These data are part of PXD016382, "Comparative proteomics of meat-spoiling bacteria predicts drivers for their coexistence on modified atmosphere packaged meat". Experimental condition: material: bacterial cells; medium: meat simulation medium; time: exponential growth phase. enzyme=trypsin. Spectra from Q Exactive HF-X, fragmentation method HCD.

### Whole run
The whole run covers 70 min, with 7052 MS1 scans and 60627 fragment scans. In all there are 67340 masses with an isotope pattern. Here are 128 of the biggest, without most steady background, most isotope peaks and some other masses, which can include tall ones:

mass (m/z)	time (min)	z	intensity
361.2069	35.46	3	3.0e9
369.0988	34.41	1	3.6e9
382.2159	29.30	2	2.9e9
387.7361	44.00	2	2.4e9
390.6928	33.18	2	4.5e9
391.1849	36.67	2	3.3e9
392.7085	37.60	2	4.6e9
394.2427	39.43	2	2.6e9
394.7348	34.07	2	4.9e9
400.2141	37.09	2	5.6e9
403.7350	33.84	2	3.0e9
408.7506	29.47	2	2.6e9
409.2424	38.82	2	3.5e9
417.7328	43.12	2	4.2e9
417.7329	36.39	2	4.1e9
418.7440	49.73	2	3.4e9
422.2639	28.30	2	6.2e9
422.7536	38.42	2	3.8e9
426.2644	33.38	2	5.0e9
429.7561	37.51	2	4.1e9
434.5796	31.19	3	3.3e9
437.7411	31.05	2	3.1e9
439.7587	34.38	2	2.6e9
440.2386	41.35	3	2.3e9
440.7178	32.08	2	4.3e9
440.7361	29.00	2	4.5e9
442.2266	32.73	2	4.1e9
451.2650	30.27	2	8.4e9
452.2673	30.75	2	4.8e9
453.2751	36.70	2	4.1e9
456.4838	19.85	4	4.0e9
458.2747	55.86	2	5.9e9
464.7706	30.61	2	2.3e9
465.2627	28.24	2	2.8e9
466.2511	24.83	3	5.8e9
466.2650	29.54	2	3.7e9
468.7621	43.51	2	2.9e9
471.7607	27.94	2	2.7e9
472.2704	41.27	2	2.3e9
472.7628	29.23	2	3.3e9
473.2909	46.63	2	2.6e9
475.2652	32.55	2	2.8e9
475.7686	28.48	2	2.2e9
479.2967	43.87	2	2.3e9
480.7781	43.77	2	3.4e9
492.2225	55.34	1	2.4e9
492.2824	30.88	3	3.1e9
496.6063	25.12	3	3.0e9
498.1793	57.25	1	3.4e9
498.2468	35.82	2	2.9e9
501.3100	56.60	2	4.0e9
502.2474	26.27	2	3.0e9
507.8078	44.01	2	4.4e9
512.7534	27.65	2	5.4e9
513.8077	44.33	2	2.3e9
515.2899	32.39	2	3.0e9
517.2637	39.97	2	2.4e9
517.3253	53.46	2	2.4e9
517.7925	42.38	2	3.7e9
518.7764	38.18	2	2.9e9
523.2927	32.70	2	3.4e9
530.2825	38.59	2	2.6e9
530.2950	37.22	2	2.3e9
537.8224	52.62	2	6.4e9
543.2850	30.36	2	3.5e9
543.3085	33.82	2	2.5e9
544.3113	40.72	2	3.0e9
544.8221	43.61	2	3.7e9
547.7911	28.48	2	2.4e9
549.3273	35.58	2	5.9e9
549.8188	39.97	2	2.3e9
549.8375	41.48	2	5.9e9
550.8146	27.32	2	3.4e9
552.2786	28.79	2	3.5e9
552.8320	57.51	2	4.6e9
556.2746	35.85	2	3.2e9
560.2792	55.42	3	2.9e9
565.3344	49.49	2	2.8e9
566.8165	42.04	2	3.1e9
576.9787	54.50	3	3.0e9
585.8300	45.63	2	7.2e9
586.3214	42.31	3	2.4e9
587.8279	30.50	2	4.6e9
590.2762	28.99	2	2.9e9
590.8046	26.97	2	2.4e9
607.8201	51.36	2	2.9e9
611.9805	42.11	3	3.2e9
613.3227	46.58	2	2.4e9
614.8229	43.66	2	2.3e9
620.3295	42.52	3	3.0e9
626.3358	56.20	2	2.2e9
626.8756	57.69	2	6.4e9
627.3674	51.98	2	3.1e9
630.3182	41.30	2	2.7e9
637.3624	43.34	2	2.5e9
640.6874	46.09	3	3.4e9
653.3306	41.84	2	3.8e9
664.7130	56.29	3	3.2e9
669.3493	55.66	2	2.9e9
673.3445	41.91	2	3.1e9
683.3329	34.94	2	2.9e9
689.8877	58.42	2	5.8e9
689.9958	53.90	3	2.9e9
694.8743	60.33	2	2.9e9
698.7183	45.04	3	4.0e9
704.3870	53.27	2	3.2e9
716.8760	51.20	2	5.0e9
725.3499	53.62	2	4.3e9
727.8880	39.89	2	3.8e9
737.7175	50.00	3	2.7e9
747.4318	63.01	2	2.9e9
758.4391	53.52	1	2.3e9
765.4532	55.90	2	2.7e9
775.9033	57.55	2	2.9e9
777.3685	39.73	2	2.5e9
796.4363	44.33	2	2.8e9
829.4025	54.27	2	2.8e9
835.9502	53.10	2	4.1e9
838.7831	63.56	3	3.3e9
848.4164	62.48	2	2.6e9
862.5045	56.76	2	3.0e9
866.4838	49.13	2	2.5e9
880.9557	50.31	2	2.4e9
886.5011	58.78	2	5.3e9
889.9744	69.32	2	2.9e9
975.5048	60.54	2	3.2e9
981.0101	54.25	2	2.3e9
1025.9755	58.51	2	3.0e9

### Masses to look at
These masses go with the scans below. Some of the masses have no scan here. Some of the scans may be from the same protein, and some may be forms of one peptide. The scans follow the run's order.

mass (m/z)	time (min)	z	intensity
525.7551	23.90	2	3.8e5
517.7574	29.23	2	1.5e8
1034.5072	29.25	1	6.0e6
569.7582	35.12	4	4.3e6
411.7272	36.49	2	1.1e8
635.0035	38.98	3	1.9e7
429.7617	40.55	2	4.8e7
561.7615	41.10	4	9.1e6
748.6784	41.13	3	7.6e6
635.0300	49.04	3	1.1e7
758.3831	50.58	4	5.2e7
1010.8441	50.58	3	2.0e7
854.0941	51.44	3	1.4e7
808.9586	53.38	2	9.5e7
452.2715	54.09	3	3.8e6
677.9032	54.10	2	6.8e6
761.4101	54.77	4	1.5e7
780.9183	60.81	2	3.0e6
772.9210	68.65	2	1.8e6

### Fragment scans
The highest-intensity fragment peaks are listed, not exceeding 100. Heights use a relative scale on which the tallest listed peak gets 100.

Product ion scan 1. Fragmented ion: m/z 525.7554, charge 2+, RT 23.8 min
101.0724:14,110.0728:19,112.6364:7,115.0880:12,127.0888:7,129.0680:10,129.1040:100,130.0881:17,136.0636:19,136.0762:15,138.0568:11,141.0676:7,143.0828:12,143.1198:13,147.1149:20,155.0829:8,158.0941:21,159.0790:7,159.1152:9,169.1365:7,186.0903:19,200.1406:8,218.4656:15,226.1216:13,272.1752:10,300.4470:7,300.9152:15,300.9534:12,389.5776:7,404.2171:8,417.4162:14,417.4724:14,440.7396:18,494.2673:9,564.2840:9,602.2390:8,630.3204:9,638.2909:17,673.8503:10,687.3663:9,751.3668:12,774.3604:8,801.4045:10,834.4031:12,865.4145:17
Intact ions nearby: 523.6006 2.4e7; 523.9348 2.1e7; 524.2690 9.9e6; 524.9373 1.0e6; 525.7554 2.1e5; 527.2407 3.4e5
Explained peaks:
147.11	y(1) +K
638.29	y(5)
751.37	y(6) +L
865.41	y(7) +N
186.09	b(2) +NA
129.10	y(1)-18
130.09	y(1)-17
158.09	a(2)
101.07	immonium Q
Rank 1: NANLSEQM(+15.99)K
How sure: 99%
Could also be: none close

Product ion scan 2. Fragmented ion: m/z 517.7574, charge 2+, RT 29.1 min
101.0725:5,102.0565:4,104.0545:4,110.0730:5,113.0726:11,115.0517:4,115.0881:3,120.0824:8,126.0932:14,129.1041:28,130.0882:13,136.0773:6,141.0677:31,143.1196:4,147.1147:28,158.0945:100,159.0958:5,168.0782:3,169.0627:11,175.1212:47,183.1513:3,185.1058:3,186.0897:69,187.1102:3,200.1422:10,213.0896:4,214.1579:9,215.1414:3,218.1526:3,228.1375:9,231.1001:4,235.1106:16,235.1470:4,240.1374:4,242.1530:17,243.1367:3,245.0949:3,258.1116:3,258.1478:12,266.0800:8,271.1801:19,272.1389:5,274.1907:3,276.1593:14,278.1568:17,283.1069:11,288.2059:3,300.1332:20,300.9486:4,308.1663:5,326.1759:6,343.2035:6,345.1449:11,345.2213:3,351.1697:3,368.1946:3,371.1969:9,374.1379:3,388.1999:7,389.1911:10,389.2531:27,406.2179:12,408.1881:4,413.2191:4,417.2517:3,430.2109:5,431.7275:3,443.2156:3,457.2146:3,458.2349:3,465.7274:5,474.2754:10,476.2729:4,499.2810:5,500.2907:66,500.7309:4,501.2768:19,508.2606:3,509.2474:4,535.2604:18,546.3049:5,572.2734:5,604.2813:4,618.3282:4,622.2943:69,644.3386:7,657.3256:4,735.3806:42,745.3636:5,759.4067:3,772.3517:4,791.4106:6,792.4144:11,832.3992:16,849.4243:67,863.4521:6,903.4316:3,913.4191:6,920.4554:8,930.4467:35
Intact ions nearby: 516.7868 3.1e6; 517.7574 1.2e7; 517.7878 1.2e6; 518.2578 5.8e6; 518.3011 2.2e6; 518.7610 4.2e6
Relative to scan 1, this peptide measures about 16.00 Da lighter. The peaks in common include scan 1's b(2) and y(1). Shifted by that mass: scan 1's y(5) to 622.29, y(6) to 735.38, y(7) to 849.42.
Explained peaks:
147.11	y(1) +K
278.16	y(2) +M
406.22	y(3) +Q
535.26	y(4) +E
622.29	y(5) +S
735.38	y(6) +L
368.19	y(6)^2+
849.42	y(7) +N
920.46	y(8) +A
186.09	b(2) +NA
300.13	b(3) +N
413.22	b(4) +L
129.10	y(1)-18
130.09	y(1)-17
389.19	y(3)-17
604.28	y(5)-18
832.40	y(7)-17
903.43	y(8)-17
168.08	b(2)-18
169.06	b(2)-17
283.11	b(3)-17
158.09	a(2)
272.14	a(3)
509.25	p-17^2+
200.14	internal-NL-28
228.14	internal-NL
258.11	internal-EQ
345.14	internal-SEQ
101.07	immonium Q
102.06	immonium E
104.05	immonium M
159.10	a(2) isotope
Rank 1: NANLSEQMK
How sure: 99%
Could also be: none close

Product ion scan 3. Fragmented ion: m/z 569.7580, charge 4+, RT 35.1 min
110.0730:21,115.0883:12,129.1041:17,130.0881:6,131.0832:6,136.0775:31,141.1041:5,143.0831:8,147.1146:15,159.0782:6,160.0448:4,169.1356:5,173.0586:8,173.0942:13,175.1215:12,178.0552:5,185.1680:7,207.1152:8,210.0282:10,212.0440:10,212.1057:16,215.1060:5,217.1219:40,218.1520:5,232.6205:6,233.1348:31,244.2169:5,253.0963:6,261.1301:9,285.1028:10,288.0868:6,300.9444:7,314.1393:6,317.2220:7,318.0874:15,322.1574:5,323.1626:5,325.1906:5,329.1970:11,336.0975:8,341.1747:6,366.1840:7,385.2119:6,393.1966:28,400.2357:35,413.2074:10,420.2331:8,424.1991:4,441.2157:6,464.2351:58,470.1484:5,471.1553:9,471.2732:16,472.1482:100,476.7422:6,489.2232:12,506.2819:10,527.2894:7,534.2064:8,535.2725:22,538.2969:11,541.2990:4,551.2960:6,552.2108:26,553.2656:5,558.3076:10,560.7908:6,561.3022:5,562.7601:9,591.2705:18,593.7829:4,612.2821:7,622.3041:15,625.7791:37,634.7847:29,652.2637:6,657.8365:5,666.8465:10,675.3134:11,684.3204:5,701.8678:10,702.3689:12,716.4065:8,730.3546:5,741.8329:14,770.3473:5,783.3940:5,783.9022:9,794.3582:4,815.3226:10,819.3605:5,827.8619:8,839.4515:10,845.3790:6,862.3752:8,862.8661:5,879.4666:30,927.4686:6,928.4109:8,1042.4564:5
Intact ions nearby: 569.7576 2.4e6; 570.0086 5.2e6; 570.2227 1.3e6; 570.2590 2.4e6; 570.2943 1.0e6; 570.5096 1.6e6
Explained peaks:
175.12	y(1) +R
322.16	y(2) +M(+15.99)
393.20	y(3) +A
464.24	y(4) +A
232.62	y(4)^2+
535.27	y(5) +A
622.30	y(6) +S
794.36	y(8) +GD
285.10	b(2) +HM(+15.99)
612.28	b(5) +LVD
489.22	b(9)^2+
562.76	b(10)^2+ +F
591.27	b(11)^2+ +G
634.78	b(12)^2+ +S
684.32	b(13)^2+ +V
741.83	b(14)^2+ +D
770.35	b(15)^2+ +G
827.86	b(16)^2+ +D
329.20	y(3)-64
400.24	y(4)-64
471.27	y(5)-64
558.31	y(6)-64
730.35	y(8)-64
845.38	b(8)-18
625.78	b(12)-18^2+
675.31	b(13)-18^2+
862.38	b(17)-18^2+
862.87	b(17)-17^2+
1042.46	b(21)-18^2+
288.09	internal-DGD
385.21	internal-LVDG
110.07	immonium H
Rank 1: HM(+15.99)LVDGHGNFGSVDGDSAAAM(+15.99)R
How sure: 99%
Could also be: none close

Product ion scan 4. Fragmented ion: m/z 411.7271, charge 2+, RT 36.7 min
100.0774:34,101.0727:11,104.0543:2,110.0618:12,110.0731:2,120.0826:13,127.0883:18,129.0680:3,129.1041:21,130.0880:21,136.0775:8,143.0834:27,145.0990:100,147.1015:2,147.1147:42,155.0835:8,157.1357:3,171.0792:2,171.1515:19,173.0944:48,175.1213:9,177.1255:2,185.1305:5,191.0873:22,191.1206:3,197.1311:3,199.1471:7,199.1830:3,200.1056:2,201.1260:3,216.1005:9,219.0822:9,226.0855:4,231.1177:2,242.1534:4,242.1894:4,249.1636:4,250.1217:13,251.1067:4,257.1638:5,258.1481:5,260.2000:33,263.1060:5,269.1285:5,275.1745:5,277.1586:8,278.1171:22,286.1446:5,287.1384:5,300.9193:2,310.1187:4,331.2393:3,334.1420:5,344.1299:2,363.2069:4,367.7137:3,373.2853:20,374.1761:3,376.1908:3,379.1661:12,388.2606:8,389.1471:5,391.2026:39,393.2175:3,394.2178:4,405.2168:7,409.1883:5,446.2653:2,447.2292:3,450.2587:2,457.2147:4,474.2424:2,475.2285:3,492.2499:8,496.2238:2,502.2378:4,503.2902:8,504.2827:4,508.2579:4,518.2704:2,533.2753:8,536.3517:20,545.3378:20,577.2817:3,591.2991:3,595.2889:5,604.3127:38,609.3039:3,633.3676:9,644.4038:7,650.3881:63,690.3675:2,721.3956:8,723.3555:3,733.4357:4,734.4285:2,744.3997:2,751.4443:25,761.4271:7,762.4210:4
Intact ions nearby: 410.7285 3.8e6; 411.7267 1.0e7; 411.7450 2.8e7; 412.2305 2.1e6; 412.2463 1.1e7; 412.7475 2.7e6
Explained peaks:
147.11	y(1) +K
275.17	y(2) +Q
388.26	y(3) +L
503.29	y(4) +D
721.40	y(6) +AF
173.09	b(2) +TA
129.10	y(1)-18
130.09	y(1)-17
257.16	y(2)-18
258.15	y(2)-17
155.08	b(2)-18
145.10	a(2)
334.14	internal-AFD
376.19	internal-FDL
447.23	internal-AFDL
101.07	immonium Q
120.08	immonium F
Rank 1: TAFDLQK
How sure: 99%
Could also be: none close

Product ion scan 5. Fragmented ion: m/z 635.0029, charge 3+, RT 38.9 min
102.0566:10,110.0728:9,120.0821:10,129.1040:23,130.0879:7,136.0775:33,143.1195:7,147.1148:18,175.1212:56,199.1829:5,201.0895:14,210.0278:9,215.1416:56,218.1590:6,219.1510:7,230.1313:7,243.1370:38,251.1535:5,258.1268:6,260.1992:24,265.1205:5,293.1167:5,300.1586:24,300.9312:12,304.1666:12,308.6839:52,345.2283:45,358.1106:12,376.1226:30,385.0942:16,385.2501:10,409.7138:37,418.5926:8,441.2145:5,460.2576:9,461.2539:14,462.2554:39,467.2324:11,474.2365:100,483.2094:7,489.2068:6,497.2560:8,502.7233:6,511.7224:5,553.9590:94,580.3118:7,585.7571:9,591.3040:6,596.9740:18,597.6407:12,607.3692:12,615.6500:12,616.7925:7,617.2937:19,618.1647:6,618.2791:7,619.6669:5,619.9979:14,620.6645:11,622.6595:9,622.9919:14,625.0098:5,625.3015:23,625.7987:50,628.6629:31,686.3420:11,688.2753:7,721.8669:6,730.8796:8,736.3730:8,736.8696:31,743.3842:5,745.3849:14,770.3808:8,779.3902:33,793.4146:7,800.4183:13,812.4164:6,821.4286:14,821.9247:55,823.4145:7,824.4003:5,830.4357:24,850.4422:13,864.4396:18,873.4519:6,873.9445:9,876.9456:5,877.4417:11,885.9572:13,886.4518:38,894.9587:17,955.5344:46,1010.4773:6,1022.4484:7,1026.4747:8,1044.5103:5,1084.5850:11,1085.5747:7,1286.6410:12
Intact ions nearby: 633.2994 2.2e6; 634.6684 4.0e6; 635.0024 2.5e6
Explained peaks:
175.12	y(1) +R
345.23	y(3) +GL
460.26	y(4) +D
308.68	y(5)^2+ +R
409.71	y(7)^2+ +SD
474.24	y(8)^2+ +E
745.38	y(13)^2+
830.44	y(15)^2+ +GI
553.96	y(15)^3+
894.96	y(16)^2+ +E
596.97	y(16)^3+
243.14	b(2) +IE
300.16	b(3) +G
955.53	b(9)
1084.59	b(10) +E
1286.64	b(12) +SD
721.87	b(13)^2+ +R
779.39	b(14)^2+ +D
864.44	b(16)^2+ +GL
800.42	y(7)-18
686.34	y(12)-17^2+
736.37	y(13)-18^2+
736.87	y(13)-17^2+
793.41	y(14)-17^2+
821.43	y(15)-18^2+
821.92	y(15)-17^2+
885.96	y(16)-18^2+
886.45	y(16)-17^2+
770.38	b(14)-18^2+
215.14	a(2)
628.66	p-18^3+
385.25	internal-ITGI
102.06	immonium E
Rank 1: IEGITGIRDESDRDGLR isolated at M+1
How sure: 99%
Could also be: none close

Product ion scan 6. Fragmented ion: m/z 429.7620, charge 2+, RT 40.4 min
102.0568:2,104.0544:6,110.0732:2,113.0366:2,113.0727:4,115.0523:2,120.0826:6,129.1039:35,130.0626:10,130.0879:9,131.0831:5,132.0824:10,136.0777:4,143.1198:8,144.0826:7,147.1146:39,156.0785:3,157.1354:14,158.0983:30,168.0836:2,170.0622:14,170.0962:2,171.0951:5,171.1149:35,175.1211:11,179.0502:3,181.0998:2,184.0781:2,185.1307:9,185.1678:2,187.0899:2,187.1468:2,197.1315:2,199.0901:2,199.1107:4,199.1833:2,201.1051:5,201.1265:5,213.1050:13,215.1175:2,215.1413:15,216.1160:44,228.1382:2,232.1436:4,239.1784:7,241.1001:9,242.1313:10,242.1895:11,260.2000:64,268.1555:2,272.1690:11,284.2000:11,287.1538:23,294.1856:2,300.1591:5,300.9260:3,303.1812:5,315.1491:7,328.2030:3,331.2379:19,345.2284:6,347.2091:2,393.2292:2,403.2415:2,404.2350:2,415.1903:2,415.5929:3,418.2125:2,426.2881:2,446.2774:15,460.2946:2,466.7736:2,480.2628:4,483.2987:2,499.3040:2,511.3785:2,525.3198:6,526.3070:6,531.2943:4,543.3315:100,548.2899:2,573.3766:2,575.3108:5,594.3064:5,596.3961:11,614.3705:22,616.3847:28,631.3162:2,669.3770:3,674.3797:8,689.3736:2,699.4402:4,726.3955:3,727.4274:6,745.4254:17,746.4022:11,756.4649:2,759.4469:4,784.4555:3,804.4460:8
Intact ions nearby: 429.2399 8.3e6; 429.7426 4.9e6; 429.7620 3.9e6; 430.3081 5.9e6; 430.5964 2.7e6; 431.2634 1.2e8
Explained peaks:
175.12	y(1) +R
345.23	y(3) +GI
446.28	y(4) +T
616.38	y(6) +GI
745.43	y(7) +E
300.16	b(3) +IEG
328.20	y(3)-17
215.14	a(2)
102.06	immonium E
Rank 1: IEGITGIR
How sure: 90%
Could also be: none close

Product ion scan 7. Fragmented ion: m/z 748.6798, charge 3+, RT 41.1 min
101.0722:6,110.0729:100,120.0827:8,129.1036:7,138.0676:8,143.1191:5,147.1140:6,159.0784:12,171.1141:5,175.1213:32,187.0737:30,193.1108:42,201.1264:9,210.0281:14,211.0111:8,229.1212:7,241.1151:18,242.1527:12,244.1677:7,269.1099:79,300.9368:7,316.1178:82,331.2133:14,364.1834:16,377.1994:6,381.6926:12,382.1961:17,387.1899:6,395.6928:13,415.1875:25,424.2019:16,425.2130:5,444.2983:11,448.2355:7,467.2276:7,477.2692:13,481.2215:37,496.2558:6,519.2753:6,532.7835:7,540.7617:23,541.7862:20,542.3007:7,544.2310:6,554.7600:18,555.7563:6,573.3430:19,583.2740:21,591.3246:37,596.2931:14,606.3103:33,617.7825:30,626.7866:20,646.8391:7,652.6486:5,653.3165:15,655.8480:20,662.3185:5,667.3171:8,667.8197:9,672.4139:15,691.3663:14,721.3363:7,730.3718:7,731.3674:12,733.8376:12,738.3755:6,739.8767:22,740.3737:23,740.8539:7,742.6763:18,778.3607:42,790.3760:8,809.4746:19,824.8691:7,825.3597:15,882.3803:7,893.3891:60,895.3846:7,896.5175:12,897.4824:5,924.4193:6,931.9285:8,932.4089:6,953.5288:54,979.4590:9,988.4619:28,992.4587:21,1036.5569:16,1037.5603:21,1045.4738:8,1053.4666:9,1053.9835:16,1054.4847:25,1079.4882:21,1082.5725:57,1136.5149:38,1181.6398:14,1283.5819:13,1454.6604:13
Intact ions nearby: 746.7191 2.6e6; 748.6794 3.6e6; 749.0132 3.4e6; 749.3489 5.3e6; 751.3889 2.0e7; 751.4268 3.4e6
Explained peaks:
175.12	y(1) +R
377.20	y(3) +AM
448.24	y(4) +A
519.28	y(5) +A
606.31	y(6) +S
721.34	y(7) +D
778.36	y(8) +G
893.39	y(9) +D
992.46	y(10) +V
1079.49	y(11) +S
1136.51	y(12) +G
1283.58	y(13) +F
1454.66	y(15) +GN
824.87	y(17)^2+ +GH
882.38	y(18)^2+ +D
931.93	y(19)^2+ +V
988.46	y(20)^2+ +L
1053.98	y(21)^2+ +M
269.11	b(2) +HM
382.20	b(3) +L
596.29	b(5) +VD
653.32	b(6) +G
790.38	b(7) +H
395.69	b(7)^2+
424.20	b(8)^2+ +G
481.22	b(9)^2+ +N
554.76	b(10)^2+ +F
583.27	b(11)^2+ +G
626.79	b(12)^2+ +S
733.84	b(14)^2+ +VD
979.46	y(20)-18^2+
1045.47	y(21)-17^2+
364.18	b(3)-18
617.78	b(12)-18^2+
667.32	b(13)-18^2+
241.12	a(2)
742.68	p-18^3+
159.08	internal-SA
110.07	immonium H
120.08	immonium F
667.82	b(13)-18^2+ isotope
1054.48	y(21)^2+ isotope
Rank 1: HMLVDGHGNFGSVDGDSAAAMR
How sure: 99%
Could also be: none close

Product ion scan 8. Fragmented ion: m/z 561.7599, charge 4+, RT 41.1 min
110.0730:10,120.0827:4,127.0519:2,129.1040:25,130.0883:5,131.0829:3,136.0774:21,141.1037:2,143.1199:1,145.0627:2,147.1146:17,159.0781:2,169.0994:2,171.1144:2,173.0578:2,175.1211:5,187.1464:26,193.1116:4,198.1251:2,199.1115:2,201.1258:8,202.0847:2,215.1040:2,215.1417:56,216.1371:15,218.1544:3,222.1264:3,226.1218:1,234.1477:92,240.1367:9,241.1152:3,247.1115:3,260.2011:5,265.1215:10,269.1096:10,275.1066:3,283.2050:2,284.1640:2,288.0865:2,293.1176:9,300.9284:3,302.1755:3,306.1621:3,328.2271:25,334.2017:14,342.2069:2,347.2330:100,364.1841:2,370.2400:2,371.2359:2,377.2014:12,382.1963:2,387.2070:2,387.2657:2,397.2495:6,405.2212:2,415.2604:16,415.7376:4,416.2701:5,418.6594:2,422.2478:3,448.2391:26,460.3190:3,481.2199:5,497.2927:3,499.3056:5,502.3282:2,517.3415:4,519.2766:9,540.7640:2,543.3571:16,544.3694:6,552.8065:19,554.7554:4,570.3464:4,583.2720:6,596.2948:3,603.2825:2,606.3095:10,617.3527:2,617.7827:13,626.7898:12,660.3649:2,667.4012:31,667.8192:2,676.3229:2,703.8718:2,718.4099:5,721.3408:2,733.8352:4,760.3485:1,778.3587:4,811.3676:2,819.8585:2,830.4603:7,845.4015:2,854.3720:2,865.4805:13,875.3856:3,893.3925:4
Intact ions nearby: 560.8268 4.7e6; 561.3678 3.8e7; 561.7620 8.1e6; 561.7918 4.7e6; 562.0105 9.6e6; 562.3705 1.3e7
Same neutral mass as scan 7, in a different charge state and at about the same time. Shared peaks include scan 7's y(1), y(3), y(4), y(5), y(6), y(7), y(8) and y(9).
Explained peaks:
175.12	y(1) +R
306.16	y(2) +M
377.20	y(3) +A
448.24	y(4) +A
519.28	y(5) +A
606.31	y(6) +S
721.34	y(7) +D
778.36	y(8) +G
893.39	y(9) +D
269.11	b(2) +HM
382.20	b(3) +L
596.29	b(5) +VD
481.22	b(9)^2+
554.76	b(10)^2+ +F
583.27	b(11)^2+ +G
626.79	b(12)^2+ +S
676.32	b(13)^2+ +V
733.84	b(14)^2+ +D
819.86	b(16)^2+ +GD
760.35	y(8)-18
875.39	y(9)-18
364.18	b(3)-18
617.78	b(12)-18^2+
667.82	b(13)-17^2+
854.37	b(17)-18^2+
241.12	a(2)
110.07	immonium H
120.08	immonium F
Rank 1: HMLVDGHGNFGSVDGDSAAAMR
How sure: 99%
Could also be: none close

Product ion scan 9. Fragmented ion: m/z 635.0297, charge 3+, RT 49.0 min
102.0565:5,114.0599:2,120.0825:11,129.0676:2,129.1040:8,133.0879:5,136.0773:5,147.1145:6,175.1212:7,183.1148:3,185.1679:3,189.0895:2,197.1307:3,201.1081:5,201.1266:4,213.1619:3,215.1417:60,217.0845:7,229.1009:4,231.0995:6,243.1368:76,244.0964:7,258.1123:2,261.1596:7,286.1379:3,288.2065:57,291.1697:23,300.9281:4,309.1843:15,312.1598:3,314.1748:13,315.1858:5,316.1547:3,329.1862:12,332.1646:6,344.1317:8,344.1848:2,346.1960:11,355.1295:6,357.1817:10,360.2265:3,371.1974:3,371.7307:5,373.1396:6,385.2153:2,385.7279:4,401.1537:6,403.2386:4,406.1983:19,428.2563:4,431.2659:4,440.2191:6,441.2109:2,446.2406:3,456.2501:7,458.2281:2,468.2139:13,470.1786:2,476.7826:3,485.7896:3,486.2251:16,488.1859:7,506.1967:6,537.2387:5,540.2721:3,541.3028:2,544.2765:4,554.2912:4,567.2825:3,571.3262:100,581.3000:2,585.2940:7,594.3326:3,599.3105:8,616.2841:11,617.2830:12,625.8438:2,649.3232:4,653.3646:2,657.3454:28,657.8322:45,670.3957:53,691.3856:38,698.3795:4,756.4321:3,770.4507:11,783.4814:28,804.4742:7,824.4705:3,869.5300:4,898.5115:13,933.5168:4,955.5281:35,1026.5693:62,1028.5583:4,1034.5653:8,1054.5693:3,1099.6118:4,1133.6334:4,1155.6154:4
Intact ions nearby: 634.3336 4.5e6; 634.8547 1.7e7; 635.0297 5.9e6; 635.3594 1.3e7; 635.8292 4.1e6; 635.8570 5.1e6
Explained peaks:
147.11	y(1) +K
261.16	y(2) +N
360.23	y(3) +V
431.27	y(4) +A
594.33	y(5) +Y
691.39	y(6) +P
346.20	y(6)^2+
804.47	y(7) +L
933.52	y(8) +E
1034.57	y(9) +T
1133.63	y(10) +V
544.28	b(5)
329.19	b(6)^2+ +I
770.45	b(7) +I
385.73	b(7)^2+
485.79	b(9)^2+ +VT
1099.61	b(10) +E
129.10	y(1)-18
476.78	b(9)-18^2+
541.30	b(10)-18^2+
102.06	immonium E
136.08	immonium Y
Rank 1: TGKEQIIVTELPYAVNK
How sure: 99%
Could also be: none close
Probable co-eluting peptide: LEAGDIVPADIR/2 at m/z 634.86, with y(1) 175.12, b(2) 243.14, y(2) 288.21, b(3) 314.17, b(4) 371.20, b(5) 486.23, y(5) 571.33, b(6) 599.31, y(6) 670.40, b(7) 698.38, y(7) 783.48, y(8) 898.51, y(9) 955.53, y(10) 1026.57, y(11) 1155.62

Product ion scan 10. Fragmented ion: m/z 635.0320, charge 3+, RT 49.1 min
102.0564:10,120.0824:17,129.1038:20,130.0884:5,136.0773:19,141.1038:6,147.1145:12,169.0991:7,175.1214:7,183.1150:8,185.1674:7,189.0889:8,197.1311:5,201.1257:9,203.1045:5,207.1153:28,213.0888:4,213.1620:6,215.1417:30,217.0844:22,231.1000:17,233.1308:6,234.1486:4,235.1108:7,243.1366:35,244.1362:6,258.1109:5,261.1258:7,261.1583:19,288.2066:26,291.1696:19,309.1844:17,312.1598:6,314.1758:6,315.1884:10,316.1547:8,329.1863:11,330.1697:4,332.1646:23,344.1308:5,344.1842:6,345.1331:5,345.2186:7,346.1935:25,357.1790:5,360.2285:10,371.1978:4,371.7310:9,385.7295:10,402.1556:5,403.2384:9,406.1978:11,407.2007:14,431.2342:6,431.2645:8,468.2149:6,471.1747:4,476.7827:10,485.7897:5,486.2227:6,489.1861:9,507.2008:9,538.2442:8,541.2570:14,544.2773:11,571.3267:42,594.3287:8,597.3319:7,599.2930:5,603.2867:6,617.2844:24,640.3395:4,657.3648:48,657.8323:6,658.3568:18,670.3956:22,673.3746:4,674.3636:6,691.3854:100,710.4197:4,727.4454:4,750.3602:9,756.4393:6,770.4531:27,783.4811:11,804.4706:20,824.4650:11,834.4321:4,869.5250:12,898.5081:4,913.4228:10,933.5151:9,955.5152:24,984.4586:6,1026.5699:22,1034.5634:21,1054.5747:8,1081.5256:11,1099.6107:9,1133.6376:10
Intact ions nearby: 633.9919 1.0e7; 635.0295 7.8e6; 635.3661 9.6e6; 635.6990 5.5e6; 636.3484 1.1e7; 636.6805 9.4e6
The same precursor as scan 9 and at about the same time. The peaks in common include scan 9's y(4), y(5), y(6), y(6)^2+, y(7), y(8), y(9) and y(10).
Explained peaks:
147.11	y(1) +K
261.16	y(2) +N
360.23	y(3) +V
431.26	y(4) +A
594.33	y(5) +Y
691.39	y(6) +P
346.19	y(6)^2+
804.47	y(7) +L
933.52	y(8) +E
1034.56	y(9) +T
1133.64	y(10) +V
544.28	b(5)
657.36	b(6) +I
329.19	b(6)^2+
770.45	b(7) +I
385.73	b(7)^2+
869.53	b(8) +V
485.79	b(9)^2+ +T
1099.61	b(10) +E
129.10	y(1)-18
130.09	y(1)-17
674.36	y(6)-17
640.34	b(6)-17
476.78	b(9)-18^2+
312.16	internal-VTE-18
330.17	internal-VTE
332.16	internal-PYA
344.18	internal-TEL
431.23	internal-PYAV
102.06	immonium E
136.08	immonium Y
Rank 1: TGKEQIIVTELPYAVNK
How sure: 99%
Could also be: none close
Probable co-eluting peptide: LEAGDIVPADIR/2 at m/z 634.86, with y(1) 175.12, b(2) 243.14, y(2) 288.21, b(3) 314.18, b(4) 371.20, b(5) 486.22, y(5) 571.33, y(6) 670.40, y(7) 783.48, y(8) 898.51, y(10) 1026.57

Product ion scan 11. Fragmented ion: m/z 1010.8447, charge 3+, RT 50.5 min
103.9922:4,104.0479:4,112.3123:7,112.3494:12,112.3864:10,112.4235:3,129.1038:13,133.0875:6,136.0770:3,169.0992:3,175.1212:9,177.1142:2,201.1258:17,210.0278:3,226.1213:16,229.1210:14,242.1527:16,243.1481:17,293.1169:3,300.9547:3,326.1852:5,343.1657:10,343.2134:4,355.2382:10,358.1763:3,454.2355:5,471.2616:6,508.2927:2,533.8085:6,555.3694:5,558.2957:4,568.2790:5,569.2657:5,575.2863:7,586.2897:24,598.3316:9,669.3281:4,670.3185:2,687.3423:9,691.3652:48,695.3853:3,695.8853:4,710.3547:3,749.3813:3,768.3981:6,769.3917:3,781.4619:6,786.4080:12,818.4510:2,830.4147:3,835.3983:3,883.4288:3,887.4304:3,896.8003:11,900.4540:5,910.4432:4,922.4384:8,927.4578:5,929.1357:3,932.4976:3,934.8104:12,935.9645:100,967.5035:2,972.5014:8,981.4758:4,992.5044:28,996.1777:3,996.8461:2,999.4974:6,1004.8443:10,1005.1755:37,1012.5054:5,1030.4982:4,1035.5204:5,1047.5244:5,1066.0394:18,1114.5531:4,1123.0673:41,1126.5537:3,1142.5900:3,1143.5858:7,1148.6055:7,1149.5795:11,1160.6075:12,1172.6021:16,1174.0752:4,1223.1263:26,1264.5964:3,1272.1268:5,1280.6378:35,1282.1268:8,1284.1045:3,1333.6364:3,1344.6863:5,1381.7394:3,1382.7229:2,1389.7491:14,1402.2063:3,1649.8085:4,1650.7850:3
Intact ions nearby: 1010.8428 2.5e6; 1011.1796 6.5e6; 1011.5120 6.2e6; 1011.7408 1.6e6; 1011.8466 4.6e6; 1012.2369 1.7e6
Explained peaks:
175.12	y(1) +R
343.21	y(3) +PA
555.37	y(5) +VL
781.46	y(7) +PE
533.81	y(9)^2+ +RE
598.33	y(10)^2+ +E
1381.74	y(12) +GE
691.37	y(12)^2+
830.41	y(14)^2+ +YD
887.43	y(15)^2+ +N
935.96	y(16)^2+ +P
992.50	y(17)^2+ +I
1066.04	y(18)^2+ +F
1123.07	y(19)^2+ +N
1172.60	y(20)^2+ +V
1223.13	y(21)^2+ +T
1280.64	y(22)^2+ +D
1344.69	y(23)^2+ +K
934.81	y(24)^3+ +N
972.50	y(25)^3+ +L
229.12	b(2) +DL
343.17	b(3) +N
471.26	b(4) +K
586.29	b(5) +D
687.34	b(6) +T
786.41	b(7) +V
900.45	b(8) +N
1047.52	b(9) +F
1160.61	b(10) +I
1649.81	b(14)
326.19	y(3)-17
927.46	y(16)-17^2+
1114.55	y(19)-17^2+
1272.13	y(22)-17^2+
454.24	b(4)-17
568.28	b(5)-18
569.27	b(5)-17
669.33	b(6)-18
670.32	b(6)-17
768.40	b(7)-18
769.39	b(7)-17
883.43	b(8)-17
1030.50	b(9)-17
1142.59	b(10)-18
1143.59	b(10)-17
201.13	a(2)
558.30	a(5)
1004.84	p-18^3+
1005.18	p-17^3+
169.10	internal-PA
243.15	internal-NK
358.18	internal-NKD
136.08	immonium Y
Rank 1: DLNKDTVNFIPNYDGEEREPEVLPAR
How sure: 99%
Could also be: none close

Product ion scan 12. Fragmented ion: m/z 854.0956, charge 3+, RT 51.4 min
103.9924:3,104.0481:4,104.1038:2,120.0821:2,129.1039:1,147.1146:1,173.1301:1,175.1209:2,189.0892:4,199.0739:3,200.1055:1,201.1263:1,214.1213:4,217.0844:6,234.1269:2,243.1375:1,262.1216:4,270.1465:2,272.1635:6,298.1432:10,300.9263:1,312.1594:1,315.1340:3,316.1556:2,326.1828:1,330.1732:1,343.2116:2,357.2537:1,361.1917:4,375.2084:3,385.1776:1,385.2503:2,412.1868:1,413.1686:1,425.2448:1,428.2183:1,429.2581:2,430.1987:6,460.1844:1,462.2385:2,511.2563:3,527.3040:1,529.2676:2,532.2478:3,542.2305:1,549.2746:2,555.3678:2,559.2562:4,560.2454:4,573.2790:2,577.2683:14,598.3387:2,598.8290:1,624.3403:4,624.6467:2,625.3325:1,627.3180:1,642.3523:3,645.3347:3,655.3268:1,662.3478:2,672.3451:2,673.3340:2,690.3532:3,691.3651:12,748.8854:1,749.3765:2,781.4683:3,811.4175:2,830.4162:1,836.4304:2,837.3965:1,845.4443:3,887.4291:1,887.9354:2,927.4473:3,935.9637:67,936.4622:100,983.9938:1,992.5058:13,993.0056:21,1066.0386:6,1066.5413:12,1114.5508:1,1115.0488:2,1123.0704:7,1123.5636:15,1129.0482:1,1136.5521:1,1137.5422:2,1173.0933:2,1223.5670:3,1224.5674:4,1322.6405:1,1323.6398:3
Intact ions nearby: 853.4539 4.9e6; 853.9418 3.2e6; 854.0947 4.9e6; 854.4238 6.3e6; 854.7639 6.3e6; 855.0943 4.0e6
Relative to scan 11, the neutral mass is about 470.25 Da lighter. The peaks in common include that scan's y(10)^2+, y(12)^2+, y(14)^2+, y(15)^2+, y(16)^2+, y(17)^2+, y(18)^2+ and y(19)^2+. Moved by the same mass: scan 11's b(7) to 316.16 (b(3) here), b(8) to 430.20 (b(4) here), b(9) to 577.27 (b(5) here), b(10) to 690.35 (b(6) here).
Explained peaks:
175.12	y(1) +R
343.21	y(3) +PA
555.37	y(5) +VL
781.47	y(7) +PE
598.34	y(10)^2+ +ERE
691.37	y(12)^2+ +GE
748.89	y(13)^2+ +D
830.42	y(14)^2+ +Y
887.43	y(15)^2+ +N
935.96	y(16)^2+ +P
992.51	y(17)^2+ +I
1066.04	y(18)^2+ +F
1123.07	y(19)^2+ +N
217.08	b(2) +DT
316.16	b(3) +V
430.20	b(4) +N
577.27	b(5) +F
690.35	b(6) +I
326.18	y(3)-17
927.45	y(16)-17^2+
983.99	y(17)-17^2+
1114.55	y(19)-17^2+
199.07	b(2)-18
298.14	b(3)-18
412.19	b(4)-18
413.17	b(4)-17
559.26	b(5)-18
560.25	b(5)-17
672.35	b(6)-18
673.33	b(6)-17
189.09	a(2)
549.27	a(5)
361.19	internal-VNF
375.21	internal-NFI
462.24	internal-TVNF
120.08	immonium F
887.94	y(15)^2+ isotope
936.46	y(16)^2+ isotope
993.01	y(17)^2+ isotope
1066.54	y(18)^2+ isotope
1115.05	y(19)-17^2+ isotope
1123.56	y(19)^2+ isotope
Rank 1: DTVNFIPNYDGEEREPEVLPAR
How sure: 99%
Could also be: none close
Probable co-eluting peptide: TGLIVSGDQFVQDEAK/2 at m/z 853.94, with y(1) 147.11, b(3) 272.16, b(4) 385.25, y(7) 836.43, y(11) 1223.57, y(12) 1322.64

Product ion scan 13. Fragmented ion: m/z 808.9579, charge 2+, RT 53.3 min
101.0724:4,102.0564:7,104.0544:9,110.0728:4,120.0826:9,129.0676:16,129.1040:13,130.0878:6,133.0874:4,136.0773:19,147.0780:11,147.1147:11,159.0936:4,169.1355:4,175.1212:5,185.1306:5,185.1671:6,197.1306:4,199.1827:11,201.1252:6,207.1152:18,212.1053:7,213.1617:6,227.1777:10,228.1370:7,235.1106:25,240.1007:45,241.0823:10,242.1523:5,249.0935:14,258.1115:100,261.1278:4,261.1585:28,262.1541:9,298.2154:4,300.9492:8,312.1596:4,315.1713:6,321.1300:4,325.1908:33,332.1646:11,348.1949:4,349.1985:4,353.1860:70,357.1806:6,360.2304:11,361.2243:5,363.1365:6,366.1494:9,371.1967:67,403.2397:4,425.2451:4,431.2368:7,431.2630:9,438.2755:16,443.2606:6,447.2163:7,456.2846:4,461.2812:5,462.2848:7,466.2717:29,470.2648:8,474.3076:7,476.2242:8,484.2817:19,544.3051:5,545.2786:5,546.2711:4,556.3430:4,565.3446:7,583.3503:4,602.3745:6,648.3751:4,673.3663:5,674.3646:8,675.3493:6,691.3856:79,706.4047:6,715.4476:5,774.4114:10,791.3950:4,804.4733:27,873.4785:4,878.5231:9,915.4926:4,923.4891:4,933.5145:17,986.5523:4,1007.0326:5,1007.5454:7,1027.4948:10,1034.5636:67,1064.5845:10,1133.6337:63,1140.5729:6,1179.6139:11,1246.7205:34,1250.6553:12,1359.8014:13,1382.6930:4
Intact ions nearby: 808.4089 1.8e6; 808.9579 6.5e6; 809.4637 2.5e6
Relative to scan 9, the neutral mass is about 286.17 Da lighter. The peaks in common include that scan's y(2), y(3), y(4), y(6), y(7), y(8), y(9) and y(10). Moved by the same mass: that scan's b(5) to 258.11 (b(2) here), b(7) to 484.28 (b(4) here).
Explained peaks:
147.11	y(1) +K
261.16	y(2) +N
360.23	y(3) +V
431.26	y(4) +A
691.39	y(6) +PY
804.47	y(7) +L
933.51	y(8) +E
1034.56	y(9) +T
1133.63	y(10) +V
1246.72	y(11) +I
1359.80	y(12) +I
258.11	b(2) +EQ
371.20	b(3) +I
484.28	b(4) +I
583.35	b(5) +V
129.10	y(1)-18
130.09	y(1)-17
674.36	y(6)-17
240.10	b(2)-18
241.08	b(2)-17
353.19	b(3)-18
466.27	b(4)-18
565.34	b(5)-18
102.06	a(1)
456.28	a(4)
185.17	internal-IV-28
199.18	internal-II-28
201.13	internal-VT
207.12	internal-YA-28
213.16	internal-IV
227.18	internal-II
235.11	internal-YA
242.15	internal-QI
261.13	internal-PY
332.16	internal-PYA
431.24	internal-PYAV
545.28	internal-PYAVN
101.07	immonium Q
136.08	immonium Y
Rank 1: EQIIVTELPYAVNK
How sure: 99%
Could also be: none close

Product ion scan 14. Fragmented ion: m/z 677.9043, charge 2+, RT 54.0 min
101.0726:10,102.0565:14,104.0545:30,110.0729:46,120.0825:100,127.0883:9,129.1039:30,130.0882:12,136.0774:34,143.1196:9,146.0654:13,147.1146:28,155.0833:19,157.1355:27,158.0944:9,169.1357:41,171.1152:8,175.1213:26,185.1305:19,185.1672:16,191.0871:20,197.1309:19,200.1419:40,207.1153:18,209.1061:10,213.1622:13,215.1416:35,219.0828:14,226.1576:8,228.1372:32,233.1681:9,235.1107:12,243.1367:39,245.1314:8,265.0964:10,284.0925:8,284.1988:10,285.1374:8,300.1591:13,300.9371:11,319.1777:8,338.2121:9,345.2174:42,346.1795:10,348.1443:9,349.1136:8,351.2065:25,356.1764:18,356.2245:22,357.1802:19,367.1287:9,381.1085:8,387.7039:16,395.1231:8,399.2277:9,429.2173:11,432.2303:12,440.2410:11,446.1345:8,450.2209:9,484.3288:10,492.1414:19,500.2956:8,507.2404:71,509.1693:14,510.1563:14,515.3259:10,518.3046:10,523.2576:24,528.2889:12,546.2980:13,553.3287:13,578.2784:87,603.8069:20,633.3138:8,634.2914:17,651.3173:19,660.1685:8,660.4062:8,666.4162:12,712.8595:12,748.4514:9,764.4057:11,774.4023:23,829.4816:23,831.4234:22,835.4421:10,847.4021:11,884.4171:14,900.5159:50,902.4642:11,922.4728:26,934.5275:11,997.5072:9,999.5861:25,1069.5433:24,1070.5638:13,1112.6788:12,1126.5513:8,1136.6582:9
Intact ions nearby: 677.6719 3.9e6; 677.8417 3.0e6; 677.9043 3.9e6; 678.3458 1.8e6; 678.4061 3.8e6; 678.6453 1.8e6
Explained peaks:
175.12	y(1) +R
440.24	y(3) +HQ
553.33	y(4) +I
666.42	y(5) +L
829.48	y(6) +Y
900.52	y(7) +A
999.59	y(8) +V
500.30	y(8)^2+
1112.68	y(9) +L
243.14	b(2) +EI
356.22	b(3) +L
158.09	y(1)-17
338.21	b(3)-18
102.06	a(1)
215.14	a(2)
284.20	internal-LVA
101.07	immonium Q
110.07	immonium H
136.08	immonium Y
Rank 1: EILVAYLIHQR
How sure: 98%
Could also be: none close

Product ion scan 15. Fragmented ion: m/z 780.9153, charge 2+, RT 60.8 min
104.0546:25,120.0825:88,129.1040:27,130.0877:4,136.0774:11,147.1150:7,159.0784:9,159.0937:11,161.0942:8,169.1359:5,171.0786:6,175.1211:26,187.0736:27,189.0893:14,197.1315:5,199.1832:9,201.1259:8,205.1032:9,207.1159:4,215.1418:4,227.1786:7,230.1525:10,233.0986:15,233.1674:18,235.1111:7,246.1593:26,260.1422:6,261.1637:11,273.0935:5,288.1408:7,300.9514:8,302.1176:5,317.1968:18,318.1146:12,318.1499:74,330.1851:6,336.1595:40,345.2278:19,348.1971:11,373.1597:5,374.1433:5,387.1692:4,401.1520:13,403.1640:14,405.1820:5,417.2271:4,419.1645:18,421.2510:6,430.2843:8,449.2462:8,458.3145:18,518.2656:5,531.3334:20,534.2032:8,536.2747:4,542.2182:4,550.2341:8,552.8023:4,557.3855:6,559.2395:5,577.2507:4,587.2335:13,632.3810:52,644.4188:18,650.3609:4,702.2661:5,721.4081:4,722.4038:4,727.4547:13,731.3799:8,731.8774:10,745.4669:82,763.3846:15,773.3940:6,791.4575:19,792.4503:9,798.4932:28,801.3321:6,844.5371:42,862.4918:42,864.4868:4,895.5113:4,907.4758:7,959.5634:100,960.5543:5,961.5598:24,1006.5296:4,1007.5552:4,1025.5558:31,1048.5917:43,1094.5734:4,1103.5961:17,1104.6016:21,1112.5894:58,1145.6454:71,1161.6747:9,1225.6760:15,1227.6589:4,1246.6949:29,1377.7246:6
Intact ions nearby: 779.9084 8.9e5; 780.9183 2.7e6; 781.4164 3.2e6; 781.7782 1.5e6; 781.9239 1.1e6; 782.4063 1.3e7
Explained peaks:
175.12	y(1) +R
246.16	y(2) +A
345.23	y(3) +V
458.31	y(4) +I
557.39	y(5) +V
644.42	y(6) +S
791.46	y(7) +M(+15.99)
862.49	y(8) +A
1025.56	y(9) +Y
1112.59	y(10) +S
1225.68	y(11) +L
189.09	b(2) +TS
336.16	b(3) +F
449.25	b(4) +L
536.27	b(5) +S
727.45	y(7)-64
798.49	y(8)-64
961.56	y(9)-64
1007.56	y(9)-18
1048.59	y(10)-64
1094.57	y(10)-18
1161.67	y(11)-64
171.08	b(2)-18
318.15	b(3)-18
518.27	b(5)-18
161.09	a(2)
421.25	a(4)
330.19	internal-SFL-18
348.20	internal-SFL
405.18	internal-AM(+15.99)SV
104.05	immonium M
120.08	immonium F
136.08	immonium Y
Rank 1: TSFLSYAM(+15.99)SVIVAR
How sure: 99%
Could also be: none close

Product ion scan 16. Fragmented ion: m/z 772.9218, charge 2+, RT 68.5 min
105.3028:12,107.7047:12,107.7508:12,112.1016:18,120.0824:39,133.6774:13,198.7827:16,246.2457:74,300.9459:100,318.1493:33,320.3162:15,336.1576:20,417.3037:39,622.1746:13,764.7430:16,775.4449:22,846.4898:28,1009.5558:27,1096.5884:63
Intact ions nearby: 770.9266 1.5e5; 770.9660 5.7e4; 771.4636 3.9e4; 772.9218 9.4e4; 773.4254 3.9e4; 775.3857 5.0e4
Against scan 15, this peptide measures about 15.99 Da lighter. Shared peaks include that scan's b(3). Moved by the same mass: that scan's y(8) to 846.49, y(9) to 1009.56, y(10) to 1096.59.
Explained peaks:
846.49	y(8)
1009.56	y(9) +Y
1096.59	y(10) +S
336.16	b(3) +TSF
318.15	b(3)-18
120.08	immonium F
Rank 1: TSFLSYAMSVIVAR
How sure: 90%
Could also be: none close

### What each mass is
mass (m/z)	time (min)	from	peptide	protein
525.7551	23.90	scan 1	NANLSEQM(+15.99)K	gyrA
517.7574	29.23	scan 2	NANLSEQMK	gyrA
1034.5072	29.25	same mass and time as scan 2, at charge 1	NANLSEQMK	gyrA
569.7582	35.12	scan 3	HM(+15.99)LVDGHGNFGSVDGDSAAAM(+15.99)R	gyrA
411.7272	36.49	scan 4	TAFDLQK	gyrA
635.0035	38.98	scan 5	IEGITGIRDESDRDGLR isolated at M+1	gyrA
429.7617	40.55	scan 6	IEGITGIR	gyrA
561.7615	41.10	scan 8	HMLVDGHGNFGSVDGDSAAAMR	gyrA
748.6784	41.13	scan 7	HMLVDGHGNFGSVDGDSAAAMR	gyrA
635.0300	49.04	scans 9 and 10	TGKEQIIVTELPYAVNK	gyrA
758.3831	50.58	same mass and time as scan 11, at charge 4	DLNKDTVNFIPNYDGEEREPEVLPAR	gyrA
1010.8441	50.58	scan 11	DLNKDTVNFIPNYDGEEREPEVLPAR	gyrA
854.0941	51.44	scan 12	DTVNFIPNYDGEEREPEVLPAR	gyrA
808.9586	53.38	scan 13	EQIIVTELPYAVNK	gyrA
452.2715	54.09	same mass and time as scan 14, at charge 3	EILVAYLIHQR	gyrA
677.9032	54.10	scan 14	EILVAYLIHQR	gyrA
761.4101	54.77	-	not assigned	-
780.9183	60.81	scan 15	TSFLSYAM(+15.99)SVIVAR	gyrA
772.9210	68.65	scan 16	TSFLSYAMSVIVAR	gyrA

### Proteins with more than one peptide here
- Scans 1, 2, 3, 4, 5, 6, 7, 8, 9, 10, 11, 12, 13, 14, 15 and 16: 11 peptides of DNA gyrase subunit A (gyrA, A0AB35FYR5). These scans cover residues 11-33, 101-122, 138-163, 254-270, 286-302, 349-359 and 366-372 of its 851 residues.